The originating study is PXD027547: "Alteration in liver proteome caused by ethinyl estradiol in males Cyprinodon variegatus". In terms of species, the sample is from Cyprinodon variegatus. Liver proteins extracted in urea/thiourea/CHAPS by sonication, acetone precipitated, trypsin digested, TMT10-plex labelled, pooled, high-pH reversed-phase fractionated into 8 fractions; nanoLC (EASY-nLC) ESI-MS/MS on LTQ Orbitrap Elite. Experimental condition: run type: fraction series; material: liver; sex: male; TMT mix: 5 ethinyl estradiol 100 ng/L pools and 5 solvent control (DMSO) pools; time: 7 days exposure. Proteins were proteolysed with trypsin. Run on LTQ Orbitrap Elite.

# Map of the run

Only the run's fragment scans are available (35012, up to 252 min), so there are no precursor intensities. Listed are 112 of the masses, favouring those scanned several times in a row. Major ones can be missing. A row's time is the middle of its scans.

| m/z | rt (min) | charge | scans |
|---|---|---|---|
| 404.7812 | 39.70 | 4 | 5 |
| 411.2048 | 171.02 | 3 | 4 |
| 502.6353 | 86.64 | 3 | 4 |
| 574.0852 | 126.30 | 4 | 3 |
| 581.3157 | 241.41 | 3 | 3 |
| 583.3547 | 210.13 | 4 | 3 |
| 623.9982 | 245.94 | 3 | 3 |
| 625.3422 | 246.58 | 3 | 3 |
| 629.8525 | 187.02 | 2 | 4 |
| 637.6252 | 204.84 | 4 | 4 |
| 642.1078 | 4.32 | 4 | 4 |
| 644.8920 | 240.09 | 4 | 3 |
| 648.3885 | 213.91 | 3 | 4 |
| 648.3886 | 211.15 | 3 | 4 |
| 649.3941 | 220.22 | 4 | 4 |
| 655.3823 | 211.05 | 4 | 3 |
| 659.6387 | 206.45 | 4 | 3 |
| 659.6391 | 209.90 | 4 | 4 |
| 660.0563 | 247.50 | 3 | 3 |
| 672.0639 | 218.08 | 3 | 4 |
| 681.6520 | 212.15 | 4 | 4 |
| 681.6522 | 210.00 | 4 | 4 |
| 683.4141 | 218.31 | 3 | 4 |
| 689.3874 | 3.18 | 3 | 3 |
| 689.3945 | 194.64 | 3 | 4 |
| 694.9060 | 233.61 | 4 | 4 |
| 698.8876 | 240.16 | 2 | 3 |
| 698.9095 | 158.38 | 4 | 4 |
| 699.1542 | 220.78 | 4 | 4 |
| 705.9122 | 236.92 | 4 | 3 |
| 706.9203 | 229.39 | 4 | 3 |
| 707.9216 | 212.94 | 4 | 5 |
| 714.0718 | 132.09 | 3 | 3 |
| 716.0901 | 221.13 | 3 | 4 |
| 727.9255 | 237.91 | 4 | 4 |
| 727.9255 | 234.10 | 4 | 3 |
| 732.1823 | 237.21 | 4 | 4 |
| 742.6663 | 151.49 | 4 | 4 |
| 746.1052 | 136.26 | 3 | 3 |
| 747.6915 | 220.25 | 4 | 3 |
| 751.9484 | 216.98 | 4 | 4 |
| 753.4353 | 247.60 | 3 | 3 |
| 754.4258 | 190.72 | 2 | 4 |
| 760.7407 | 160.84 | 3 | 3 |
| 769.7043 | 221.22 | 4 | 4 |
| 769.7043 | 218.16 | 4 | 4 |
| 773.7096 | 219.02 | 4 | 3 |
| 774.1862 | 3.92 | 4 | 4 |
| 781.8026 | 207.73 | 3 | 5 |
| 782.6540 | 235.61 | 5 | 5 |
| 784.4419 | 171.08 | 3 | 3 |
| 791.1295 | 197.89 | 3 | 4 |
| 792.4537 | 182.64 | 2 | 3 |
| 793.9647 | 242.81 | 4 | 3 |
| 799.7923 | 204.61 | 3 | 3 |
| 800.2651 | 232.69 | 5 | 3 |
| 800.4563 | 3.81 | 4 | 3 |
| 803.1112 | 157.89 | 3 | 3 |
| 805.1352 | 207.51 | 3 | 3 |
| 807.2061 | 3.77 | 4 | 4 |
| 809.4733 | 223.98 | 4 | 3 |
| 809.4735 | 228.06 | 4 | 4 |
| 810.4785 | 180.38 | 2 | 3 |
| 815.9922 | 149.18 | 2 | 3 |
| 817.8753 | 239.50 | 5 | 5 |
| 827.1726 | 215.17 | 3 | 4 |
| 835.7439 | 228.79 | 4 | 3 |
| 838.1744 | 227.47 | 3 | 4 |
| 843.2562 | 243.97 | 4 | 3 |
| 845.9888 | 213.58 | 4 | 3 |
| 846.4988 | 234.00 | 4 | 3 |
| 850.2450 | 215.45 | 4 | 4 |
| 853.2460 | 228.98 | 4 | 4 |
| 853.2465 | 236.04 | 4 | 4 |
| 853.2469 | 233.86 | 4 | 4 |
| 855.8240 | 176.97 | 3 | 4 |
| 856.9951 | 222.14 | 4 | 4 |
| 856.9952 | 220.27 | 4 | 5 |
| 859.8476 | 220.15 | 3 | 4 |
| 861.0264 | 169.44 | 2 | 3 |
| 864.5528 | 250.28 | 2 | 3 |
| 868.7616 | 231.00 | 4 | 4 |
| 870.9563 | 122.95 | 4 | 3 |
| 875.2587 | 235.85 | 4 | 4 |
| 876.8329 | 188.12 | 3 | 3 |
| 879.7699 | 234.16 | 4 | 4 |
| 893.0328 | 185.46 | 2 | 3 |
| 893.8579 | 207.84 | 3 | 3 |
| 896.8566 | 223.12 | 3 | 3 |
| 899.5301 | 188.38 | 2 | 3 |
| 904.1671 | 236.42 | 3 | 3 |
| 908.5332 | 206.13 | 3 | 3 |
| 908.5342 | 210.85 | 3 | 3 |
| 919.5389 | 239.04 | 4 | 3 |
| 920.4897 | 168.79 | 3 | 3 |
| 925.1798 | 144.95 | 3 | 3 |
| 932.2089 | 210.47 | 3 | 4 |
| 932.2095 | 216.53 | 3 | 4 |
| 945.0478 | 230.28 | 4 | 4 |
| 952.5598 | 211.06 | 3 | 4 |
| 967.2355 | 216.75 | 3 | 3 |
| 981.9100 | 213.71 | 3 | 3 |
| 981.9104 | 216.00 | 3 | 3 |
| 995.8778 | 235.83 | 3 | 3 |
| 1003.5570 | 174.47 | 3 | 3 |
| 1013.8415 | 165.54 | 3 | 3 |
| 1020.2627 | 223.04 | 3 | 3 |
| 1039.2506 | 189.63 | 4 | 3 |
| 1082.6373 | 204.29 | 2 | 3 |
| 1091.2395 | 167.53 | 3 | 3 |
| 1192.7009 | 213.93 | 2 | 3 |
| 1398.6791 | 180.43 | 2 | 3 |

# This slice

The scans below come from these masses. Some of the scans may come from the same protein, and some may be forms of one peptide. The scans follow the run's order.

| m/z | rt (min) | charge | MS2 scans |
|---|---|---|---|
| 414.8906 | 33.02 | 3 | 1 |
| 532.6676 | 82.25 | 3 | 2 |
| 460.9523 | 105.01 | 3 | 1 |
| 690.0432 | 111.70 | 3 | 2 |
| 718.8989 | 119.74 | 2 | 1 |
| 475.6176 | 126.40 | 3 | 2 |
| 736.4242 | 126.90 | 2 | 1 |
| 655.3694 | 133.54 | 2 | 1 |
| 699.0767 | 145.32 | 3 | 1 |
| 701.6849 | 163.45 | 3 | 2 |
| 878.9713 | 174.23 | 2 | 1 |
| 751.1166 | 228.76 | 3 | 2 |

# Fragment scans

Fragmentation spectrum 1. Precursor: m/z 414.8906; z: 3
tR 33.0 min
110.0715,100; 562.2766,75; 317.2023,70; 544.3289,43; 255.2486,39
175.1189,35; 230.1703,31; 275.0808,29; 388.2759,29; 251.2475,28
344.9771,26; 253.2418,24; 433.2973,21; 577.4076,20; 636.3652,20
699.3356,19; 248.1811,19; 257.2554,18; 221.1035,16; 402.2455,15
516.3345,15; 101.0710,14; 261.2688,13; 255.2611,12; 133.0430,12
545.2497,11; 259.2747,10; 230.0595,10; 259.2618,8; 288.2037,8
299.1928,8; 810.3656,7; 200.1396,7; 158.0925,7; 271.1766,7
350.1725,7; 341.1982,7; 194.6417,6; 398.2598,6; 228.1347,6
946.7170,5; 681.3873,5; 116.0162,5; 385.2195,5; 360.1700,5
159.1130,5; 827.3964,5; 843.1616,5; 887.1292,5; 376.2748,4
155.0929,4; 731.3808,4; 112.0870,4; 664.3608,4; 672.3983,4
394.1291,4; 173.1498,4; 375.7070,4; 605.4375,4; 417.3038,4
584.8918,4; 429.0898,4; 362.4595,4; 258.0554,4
Top hit: [TMT6plex]-SVQHC[Carbamidomethyl]NIR
Certainty: 0.99
Annotation: 110.0715 imm(H), 562.2766 y4, 317.2023 b1, 544.3289 b3, 175.1189 y1, 230.1703 cleaved tag, 275.0808 int(C[Carbamidomethyl]N), 388.2759 a2, 699.3356 y5, 402.2455 y3, 516.3345 a3, 101.0710 imm(Q), 133.0430 imm(C(cam)), 545.2497 y4-NH3, 288.2037 y2, 810.3656 y6-NH3, 200.1396 int(VQ-CO), 158.0925 y1-NH3, 271.1766 y2-NH3, 350.1725 y5 2+, 341.1982 b4 2+, 398.2598 b2-H2O, 228.1347 int(VQ), 681.3873 b4, 385.2195 y3-NH3, 827.3964 y6, 112.0870 imm(R-NH3), 664.3608 b4-NH3

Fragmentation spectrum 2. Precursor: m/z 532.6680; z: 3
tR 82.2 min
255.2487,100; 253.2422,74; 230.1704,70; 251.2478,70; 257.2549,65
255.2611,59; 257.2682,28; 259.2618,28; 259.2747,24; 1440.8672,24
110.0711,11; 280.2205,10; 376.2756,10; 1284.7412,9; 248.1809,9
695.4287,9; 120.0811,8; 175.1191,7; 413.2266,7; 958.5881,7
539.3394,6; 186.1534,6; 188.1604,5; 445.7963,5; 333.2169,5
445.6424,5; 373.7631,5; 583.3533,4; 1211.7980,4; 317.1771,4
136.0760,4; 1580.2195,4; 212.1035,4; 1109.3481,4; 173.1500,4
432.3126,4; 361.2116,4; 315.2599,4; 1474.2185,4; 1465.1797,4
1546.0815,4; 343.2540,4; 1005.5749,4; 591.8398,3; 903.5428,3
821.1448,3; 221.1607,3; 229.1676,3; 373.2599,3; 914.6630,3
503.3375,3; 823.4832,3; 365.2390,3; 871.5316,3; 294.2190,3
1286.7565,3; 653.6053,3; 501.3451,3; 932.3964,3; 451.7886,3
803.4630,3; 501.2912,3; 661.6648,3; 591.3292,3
Top hit: [TMT6plex]-K[TMT6plex]WQGVYK[TMT6plex]
Certainty: 0.90
Annotation: 230.1704 cleaved tag, 376.2756 y1, 695.4287 y4, 958.5881 b4, 539.3394 y2, 136.0760 imm(Y), 823.4832 y5, 294.2190 b1 2+

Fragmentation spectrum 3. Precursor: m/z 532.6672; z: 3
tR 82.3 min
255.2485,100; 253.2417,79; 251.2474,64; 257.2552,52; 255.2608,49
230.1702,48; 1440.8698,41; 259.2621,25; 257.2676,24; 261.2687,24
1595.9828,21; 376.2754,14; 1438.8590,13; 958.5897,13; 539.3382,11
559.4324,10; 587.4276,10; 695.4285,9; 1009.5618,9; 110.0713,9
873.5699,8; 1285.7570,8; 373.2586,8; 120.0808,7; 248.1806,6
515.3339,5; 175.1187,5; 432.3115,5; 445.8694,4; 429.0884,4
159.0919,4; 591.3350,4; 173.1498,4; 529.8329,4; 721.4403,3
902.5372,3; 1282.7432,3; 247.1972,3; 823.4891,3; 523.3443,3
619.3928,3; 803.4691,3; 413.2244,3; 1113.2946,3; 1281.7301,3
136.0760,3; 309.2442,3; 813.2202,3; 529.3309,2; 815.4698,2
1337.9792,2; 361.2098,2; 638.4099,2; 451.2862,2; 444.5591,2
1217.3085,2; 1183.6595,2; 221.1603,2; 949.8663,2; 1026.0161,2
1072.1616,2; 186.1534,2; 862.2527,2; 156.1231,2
The same precursor as scan 2 and at about the same time. Shared peaks include scan 2's b4, y1, y2, y4 and y5.
Top hit: [TMT6plex]-K[TMT6plex]WQGVYK[TMT6plex]
Certainty: 0.90
Annotation: 230.1702 cleaved tag, 1595.9828 p, 376.2754 y1, 958.5897 b4, 539.3382 y2, 559.4324 a1, 587.4276 b1, 695.4285 y4, 1009.5618 y6, 873.5699 a3, 159.0919 imm(W), 823.4891 y5, 136.0760 imm(Y), 529.3309 b5 2+, 638.4099 y3, 451.2862 b3 2+

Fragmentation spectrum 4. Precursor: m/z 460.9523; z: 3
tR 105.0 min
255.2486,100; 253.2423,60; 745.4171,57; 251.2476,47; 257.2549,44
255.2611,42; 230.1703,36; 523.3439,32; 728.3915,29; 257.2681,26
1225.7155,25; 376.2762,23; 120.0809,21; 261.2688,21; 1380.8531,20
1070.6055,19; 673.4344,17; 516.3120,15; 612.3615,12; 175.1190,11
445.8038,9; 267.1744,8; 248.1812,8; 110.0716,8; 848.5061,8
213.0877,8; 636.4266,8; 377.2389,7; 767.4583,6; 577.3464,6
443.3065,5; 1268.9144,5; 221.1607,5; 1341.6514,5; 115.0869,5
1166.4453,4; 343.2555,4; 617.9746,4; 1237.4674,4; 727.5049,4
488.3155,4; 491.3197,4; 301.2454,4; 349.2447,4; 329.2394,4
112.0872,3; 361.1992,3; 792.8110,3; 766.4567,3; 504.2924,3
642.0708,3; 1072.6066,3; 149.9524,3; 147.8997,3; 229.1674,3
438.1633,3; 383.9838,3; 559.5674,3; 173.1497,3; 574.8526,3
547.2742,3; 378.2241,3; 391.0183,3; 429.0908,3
Top hit: [TMT6plex]-FRPDIFK[TMT6plex]
Certainty: 0.95
Annotation: 745.4171 b4, 230.1703 cleaved tag, 523.3439 y2, 728.3915 b4-NH3, 376.2762 y1, 120.0809 imm(F), 516.3120 b2-NH3, 267.1744 b2 2+, 848.5061 y5, 636.4266 y3, 377.2389 b1, 349.2447 a1, 112.0872 imm(R-NH3)

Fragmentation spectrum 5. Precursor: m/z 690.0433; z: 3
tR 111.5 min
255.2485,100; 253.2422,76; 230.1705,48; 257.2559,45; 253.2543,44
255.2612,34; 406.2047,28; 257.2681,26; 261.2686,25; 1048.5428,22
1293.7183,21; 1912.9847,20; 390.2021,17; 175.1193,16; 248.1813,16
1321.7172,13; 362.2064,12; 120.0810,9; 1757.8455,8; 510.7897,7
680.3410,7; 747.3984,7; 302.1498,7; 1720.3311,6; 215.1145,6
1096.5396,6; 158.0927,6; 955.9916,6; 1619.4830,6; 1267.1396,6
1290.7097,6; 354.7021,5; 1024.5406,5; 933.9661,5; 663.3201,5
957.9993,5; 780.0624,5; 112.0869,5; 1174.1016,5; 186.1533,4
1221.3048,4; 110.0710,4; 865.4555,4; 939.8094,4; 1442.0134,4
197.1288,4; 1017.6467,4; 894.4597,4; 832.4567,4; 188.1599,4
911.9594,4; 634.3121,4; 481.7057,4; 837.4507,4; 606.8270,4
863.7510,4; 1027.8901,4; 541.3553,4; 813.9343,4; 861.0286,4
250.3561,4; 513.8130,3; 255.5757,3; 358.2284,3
Top hit: [TMT6plex]-C[Carbamidomethyl]IC[Carbamidomethyl]K[TMT6plex]PGFLLDSSGR
Certainty: 0.99
Annotation: 230.1705 cleaved tag, 406.2047 y4, 1048.5428 y10, 1293.7183 a7, 390.2021 b1, 175.1193 y1, 1321.7172 b7, 362.2064 a1, 120.0810 imm(F), 510.7897 b4 2+, 747.3984 y7, 302.1498 y3-NH3, 215.1145 y2-NH3, 158.0927 y1-NH3, 663.3201 b3, 112.0869 imm(R-NH3), 894.4597 y8, 634.3121 y6

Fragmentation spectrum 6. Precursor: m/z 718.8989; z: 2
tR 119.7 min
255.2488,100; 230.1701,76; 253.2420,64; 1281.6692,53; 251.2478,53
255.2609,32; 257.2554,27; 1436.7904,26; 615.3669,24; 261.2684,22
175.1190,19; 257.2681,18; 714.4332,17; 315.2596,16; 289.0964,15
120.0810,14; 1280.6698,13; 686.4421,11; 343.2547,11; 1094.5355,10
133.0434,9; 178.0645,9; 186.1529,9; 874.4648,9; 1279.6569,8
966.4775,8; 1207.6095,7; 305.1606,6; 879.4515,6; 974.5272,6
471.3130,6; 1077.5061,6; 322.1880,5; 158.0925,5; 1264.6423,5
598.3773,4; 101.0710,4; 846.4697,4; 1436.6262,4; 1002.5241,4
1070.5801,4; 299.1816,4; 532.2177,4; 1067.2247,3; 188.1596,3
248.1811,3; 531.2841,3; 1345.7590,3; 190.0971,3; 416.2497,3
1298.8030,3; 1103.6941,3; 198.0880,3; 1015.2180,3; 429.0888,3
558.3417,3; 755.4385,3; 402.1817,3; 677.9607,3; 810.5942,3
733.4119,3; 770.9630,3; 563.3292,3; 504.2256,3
Top hit: [TMT6plex]-LQSGVC[Carbamidomethyl]QLFR
Certainty: 0.99
Annotation: 230.1701 cleaved tag, 1436.7904 p, 615.3669 b4, 175.1190 y1, 714.4332 b5, 315.2596 a1, 120.0810 imm(F), 686.4421 a5, 343.2547 b1, 1094.5355 y9, 133.0434 imm(C(cam)), 874.4648 b6, 966.4775 y8, 305.1606 y2-NH3, 879.4515 y7, 974.5272 a7, 471.3130 b2, 1077.5061 y9-NH3, 322.1880 y2, 158.0925 y1-NH3, 101.0710 imm(Q), 846.4697 a6, 1002.5241 b7, 558.3417 b3, 402.1817 int(C[Carbamidomethyl]QL), 563.3292 y4

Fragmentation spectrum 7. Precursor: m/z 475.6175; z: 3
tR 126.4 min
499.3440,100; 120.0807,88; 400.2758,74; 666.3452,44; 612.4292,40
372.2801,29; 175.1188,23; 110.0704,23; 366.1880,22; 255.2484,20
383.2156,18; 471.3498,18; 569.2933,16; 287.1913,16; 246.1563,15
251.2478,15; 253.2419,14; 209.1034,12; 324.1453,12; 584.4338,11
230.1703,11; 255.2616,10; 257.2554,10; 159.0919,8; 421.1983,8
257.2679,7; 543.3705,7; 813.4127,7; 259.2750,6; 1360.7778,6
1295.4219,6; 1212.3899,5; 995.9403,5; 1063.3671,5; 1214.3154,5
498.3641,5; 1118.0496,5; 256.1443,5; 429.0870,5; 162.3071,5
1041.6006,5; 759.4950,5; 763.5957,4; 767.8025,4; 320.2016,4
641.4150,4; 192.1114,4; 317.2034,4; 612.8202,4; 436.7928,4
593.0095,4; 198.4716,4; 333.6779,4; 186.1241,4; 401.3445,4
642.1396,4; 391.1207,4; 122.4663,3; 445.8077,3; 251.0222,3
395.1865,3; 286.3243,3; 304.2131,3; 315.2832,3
Top hit: [TMT6plex]-GIVLFPWHAR
Certainty: 0.99
Annotation: 499.3440 b3, 120.0807 imm(F), 400.2758 b2, 666.3452 y5, 612.4292 b4, 372.2801 a2, 175.1188 y1, 110.0704 imm(H), 366.1880 y3-NH3, 383.2156 y3, 471.3498 a3, 569.2933 y4, 287.1913 b1, 246.1563 y2, 209.1034 int(HA), 324.1453 int(WH), 584.4338 a4, 230.1703 cleaved tag, 159.0919 imm(W), 421.1983 int(PWH), 813.4127 y6, 759.4950 b5, 192.1114 y3 2+, 333.6779 y5 2+

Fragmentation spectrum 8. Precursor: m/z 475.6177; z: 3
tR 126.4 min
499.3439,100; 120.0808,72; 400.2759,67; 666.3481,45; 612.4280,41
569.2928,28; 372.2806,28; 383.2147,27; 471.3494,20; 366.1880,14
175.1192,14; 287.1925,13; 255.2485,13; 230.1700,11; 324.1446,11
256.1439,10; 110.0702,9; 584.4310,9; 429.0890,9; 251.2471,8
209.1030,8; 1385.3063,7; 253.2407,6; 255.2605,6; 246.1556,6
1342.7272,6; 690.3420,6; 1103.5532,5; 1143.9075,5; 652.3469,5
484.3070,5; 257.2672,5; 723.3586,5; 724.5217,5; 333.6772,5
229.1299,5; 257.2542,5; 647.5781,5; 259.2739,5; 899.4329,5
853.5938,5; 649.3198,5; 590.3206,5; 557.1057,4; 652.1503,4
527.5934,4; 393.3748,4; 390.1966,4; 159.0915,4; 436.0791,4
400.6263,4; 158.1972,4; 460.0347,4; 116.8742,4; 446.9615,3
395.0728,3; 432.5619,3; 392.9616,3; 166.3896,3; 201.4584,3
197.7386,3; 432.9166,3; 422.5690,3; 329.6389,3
The same precursor as scan 7 and at about the same time. Shared peaks include that scan's b3, b4, y1, y2, y3, y4, y5 and y5 2+.
Top hit: [TMT6plex]-GIVLFPWHAR
Certainty: 0.99
Annotation: 499.3439 b3, 120.0808 imm(F), 400.2759 b2, 666.3481 y5, 612.4280 b4, 569.2928 y4, 372.2806 a2, 383.2147 y3, 471.3494 a3, 366.1880 y3-NH3, 175.1192 y1, 287.1925 b1, 230.1700 cleaved tag, 324.1446 int(WH), 110.0702 imm(H), 584.4310 a4, 209.1030 int(HA), 246.1556 y2, 333.6772 y5 2+, 229.1299 y2-NH3, 649.3198 y5-NH3, 159.0915 imm(W)

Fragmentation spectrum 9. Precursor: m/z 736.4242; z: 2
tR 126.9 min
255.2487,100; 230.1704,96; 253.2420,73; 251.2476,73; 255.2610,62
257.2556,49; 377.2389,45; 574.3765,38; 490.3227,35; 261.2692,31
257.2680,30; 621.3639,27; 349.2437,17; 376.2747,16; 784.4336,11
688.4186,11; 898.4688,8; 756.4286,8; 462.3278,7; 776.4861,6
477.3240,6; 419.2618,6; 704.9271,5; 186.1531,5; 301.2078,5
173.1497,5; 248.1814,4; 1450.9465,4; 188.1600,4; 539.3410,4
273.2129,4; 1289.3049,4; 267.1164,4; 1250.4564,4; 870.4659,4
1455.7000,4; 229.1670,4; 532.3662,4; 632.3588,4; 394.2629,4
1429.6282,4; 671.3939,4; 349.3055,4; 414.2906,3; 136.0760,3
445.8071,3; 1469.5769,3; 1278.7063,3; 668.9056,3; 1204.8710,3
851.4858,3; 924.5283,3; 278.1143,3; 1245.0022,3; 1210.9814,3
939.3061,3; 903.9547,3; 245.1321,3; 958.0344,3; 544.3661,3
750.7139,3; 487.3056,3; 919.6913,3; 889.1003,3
Top hit: [TMT6plex]-FLMYNPTK[TMT6plex]
Certainty: 0.99
Annotation: 230.1704 cleaved tag, 377.2389 b1, 574.3765 y3, 490.3227 b2, 621.3639 b3, 349.2437 a1, 376.2747 y1, 784.4336 b4, 688.4186 y4, 898.4688 b5, 756.4286 a4, 462.3278 a2, 477.3240 y2, 671.3939 y4-NH3, 136.0760 imm(Y), 851.4858 y5

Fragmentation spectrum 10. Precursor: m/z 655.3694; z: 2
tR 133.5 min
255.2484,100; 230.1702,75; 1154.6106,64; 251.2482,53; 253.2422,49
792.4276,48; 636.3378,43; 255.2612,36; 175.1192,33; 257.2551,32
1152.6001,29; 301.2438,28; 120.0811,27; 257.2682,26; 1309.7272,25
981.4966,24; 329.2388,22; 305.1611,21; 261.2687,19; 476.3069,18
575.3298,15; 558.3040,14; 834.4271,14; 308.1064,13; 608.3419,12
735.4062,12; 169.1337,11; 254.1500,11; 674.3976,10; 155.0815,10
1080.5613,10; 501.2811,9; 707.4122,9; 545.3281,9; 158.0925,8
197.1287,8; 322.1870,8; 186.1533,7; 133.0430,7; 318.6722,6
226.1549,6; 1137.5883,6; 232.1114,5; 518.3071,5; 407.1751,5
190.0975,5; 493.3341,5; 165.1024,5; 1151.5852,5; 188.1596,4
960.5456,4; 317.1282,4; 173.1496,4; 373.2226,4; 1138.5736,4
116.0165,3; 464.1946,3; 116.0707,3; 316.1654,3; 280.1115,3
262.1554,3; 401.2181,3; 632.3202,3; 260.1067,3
Top hit: [TMT6plex]-VFC[Carbamidomethyl]VGPVFR
Certainty: 0.99
Annotation: 230.1702 cleaved tag, 792.4276 b5, 636.3378 b3, 175.1192 y1, 301.2438 a1, 120.0811 imm(F), 1309.7272 p, 981.4966 y8, 329.2388 b1, 305.1611 y2-NH3, 476.3069 b2, 575.3298 y5, 558.3040 y5-NH3, 834.4271 y7, 608.3419 a3, 735.4062 b4, 254.1500 int(VGP), 674.3976 y6, 501.2811 y4-NH3, 707.4122 a4, 158.0925 y1-NH3, 322.1870 y2, 133.0430 imm(C(cam)), 518.3071 y4, 407.1751 int(FC[Carbamidomethyl]V), 317.1282 int(C[Carbamidomethyl]VG), 464.1946 int(FC[Carbamidomethyl]VG), 401.2181 int(GPVF)

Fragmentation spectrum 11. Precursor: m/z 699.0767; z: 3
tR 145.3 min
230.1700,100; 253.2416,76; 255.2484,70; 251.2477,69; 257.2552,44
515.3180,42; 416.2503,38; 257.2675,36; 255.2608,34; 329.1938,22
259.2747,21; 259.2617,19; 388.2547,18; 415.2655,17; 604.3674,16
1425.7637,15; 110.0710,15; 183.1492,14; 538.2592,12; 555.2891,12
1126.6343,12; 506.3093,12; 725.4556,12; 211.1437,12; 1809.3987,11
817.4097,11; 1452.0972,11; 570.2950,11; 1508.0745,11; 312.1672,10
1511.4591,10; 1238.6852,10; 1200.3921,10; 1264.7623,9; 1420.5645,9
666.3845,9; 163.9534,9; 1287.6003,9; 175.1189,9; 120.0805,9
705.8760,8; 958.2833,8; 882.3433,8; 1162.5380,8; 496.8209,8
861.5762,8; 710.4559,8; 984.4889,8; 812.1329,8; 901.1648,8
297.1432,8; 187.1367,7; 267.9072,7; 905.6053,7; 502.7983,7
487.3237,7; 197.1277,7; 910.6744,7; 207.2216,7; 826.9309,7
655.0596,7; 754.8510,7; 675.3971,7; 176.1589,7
Top hit: [TMT6plex]-WVPLMIDVK[TMT6plex]PEGPR
Certainty: 0.98
Annotation: 230.1700 cleaved tag, 515.3180 b2, 416.2503 b1, 329.1938 y3, 388.2547 a1, 538.2592 y5-NH3, 555.2891 y5, 1126.6343 y8, 506.3093 y7 2+, 725.4556 b4, 312.1672 y3-NH3, 175.1189 y1, 487.3237 a2

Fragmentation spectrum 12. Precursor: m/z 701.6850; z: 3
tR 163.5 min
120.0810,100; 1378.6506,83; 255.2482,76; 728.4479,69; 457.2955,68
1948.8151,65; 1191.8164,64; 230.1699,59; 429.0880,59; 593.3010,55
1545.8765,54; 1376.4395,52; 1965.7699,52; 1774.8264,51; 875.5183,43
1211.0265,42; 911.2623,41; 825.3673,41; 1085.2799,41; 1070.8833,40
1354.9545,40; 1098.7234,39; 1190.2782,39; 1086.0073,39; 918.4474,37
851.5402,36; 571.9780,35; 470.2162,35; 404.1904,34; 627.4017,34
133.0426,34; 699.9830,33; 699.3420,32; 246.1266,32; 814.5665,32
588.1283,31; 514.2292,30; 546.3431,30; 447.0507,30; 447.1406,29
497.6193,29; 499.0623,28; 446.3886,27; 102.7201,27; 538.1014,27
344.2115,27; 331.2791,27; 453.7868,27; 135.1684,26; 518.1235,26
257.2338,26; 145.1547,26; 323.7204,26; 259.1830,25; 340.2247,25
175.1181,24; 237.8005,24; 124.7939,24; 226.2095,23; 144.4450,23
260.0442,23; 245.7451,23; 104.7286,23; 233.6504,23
Top hit: [TMT6plex]-NLIGTFMC[Carbamidomethyl]IC[Carbamidomethyl]APGYTR
Certainty: 0.85
Annotation: 120.0810 imm(F), 728.4479 b5, 457.2955 b2, 230.1699 cleaved tag, 593.3010 y5, 875.5183 b6, 627.4017 b4, 133.0426 imm(C(cam)), 344.2115 b1, 175.1181 y1

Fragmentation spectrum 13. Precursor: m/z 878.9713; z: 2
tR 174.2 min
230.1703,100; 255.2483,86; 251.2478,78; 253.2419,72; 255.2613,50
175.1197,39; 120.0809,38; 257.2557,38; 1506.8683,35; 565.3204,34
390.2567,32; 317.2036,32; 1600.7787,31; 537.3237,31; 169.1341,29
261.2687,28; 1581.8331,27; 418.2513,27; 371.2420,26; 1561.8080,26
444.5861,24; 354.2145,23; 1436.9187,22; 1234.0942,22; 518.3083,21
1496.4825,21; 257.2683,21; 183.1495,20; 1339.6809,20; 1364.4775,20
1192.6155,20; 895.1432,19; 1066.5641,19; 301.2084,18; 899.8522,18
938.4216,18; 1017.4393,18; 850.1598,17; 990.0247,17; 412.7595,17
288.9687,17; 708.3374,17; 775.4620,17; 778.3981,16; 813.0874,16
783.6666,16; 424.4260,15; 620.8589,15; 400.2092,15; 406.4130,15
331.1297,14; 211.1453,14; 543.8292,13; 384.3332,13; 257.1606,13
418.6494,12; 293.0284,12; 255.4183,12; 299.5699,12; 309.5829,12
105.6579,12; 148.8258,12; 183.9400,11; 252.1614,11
Top hit: [TMT6plex]-STFPIMGFEFPVR
Certainty: 0.99
Annotation: 230.1703 cleaved tag, 175.1197 y1, 120.0809 imm(F), 565.3204 b3, 390.2567 a2, 317.2036 b1, 537.3237 a3, 418.2513 b2, 371.2420 y3, 354.2145 y3-NH3, 518.3083 y4, 1339.6809 y11, 1192.6155 y10, 775.4620 b5, 257.1606 y2-NH3

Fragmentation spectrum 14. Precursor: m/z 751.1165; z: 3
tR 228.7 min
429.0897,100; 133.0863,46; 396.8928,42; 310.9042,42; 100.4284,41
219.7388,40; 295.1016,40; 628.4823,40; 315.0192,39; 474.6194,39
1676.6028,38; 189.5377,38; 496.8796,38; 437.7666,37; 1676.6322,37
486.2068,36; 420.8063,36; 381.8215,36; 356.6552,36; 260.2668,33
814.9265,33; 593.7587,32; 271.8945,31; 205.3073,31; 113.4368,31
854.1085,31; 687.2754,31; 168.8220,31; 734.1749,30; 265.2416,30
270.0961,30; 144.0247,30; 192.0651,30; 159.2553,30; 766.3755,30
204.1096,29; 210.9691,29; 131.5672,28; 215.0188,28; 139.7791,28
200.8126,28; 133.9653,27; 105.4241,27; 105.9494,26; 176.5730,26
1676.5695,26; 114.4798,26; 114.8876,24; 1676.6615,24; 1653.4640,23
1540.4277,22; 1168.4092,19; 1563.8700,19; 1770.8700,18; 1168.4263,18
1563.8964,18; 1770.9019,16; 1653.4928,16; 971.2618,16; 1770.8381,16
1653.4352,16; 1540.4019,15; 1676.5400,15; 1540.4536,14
Top hit: no peptide assigned

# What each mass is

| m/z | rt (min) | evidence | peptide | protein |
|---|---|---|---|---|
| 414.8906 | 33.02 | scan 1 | [TMT6plex]-SVQHC[Carbamidomethyl]NIR | Fibrillin-1 (A0A3Q2E0A0) |
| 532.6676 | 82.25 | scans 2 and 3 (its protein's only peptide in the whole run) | [TMT6plex]-K[TMT6plex]WQGVYK[TMT6plex] | Calpain, small subunit 1 a (A0A3Q2CHR3) (rests on one peptide) |
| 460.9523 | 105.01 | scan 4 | [TMT6plex]-FRPDIFK[TMT6plex] | La ribonucleoprotein 1, translational regulator (A0A3Q2DJB8) |
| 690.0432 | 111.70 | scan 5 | [TMT6plex]-C[Carbamidomethyl]IC[Carbamidomethyl]K[TMT6plex]PGFLLDSSGR | Fibrillin-1 (A0A3Q2E0A0) |
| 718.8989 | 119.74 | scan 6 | [TMT6plex]-LQSGVC[Carbamidomethyl]QLFR | Aspartate--tRNA ligase, cytoplasmic (A0A3Q2CH56) |
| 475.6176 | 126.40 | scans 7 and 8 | [TMT6plex]-GIVLFPWHAR | Polymerase delta-interacting protein 2 (A0A3Q2FVG8) |
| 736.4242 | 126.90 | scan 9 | [TMT6plex]-FLMYNPTK[TMT6plex] | Polymerase delta-interacting protein 2 (A0A3Q2FVG8) |
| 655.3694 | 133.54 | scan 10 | [TMT6plex]-VFC[Carbamidomethyl]VGPVFR | Aspartate--tRNA ligase, cytoplasmic (A0A3Q2CH56) |
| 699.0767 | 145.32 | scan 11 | [TMT6plex]-WVPLMIDVK[TMT6plex]PEGPR | La ribonucleoprotein 1, translational regulator (A0A3Q2DJB8) |
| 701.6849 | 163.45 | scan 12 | [TMT6plex]-NLIGTFMC[Carbamidomethyl]IC[Carbamidomethyl]APGYTR | Fibrillin-1 (A0A3Q2E0A0) |
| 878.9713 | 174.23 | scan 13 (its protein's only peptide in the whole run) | [TMT6plex]-STFPIMGFEFPVR | WD repeat and FYVE domain containing 1 (A0A3Q2CFR4) (rests on one peptide) |
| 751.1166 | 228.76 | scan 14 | unassigned | - |

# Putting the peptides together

- Scans 1, 5 and 12: 3 peptides of Fibrillin-1 (A0A3Q2E0A0). These scans cover residues 77-84, 580-593 and 2238-2253 of its 2829 residues.
- Scans 4 and 11: 2 peptides of La ribonucleoprotein 1, translational regulator (A0A3Q2DJB8). These scans cover residues 249-262 and 962-968 of its 1100 residues.
- Scans 6 and 10: 2 peptides of Aspartate--tRNA ligase, cytoplasmic (A0A3Q2CH56). These scans cover residues 228-237 and 295-303 of its 531 residues.
- Scans 7, 8 and 9: 2 peptides of Polymerase delta-interacting protein 2 (A0A3Q2FVG8). These scans cover residues 104-113 and 211-218 of its 379 residues.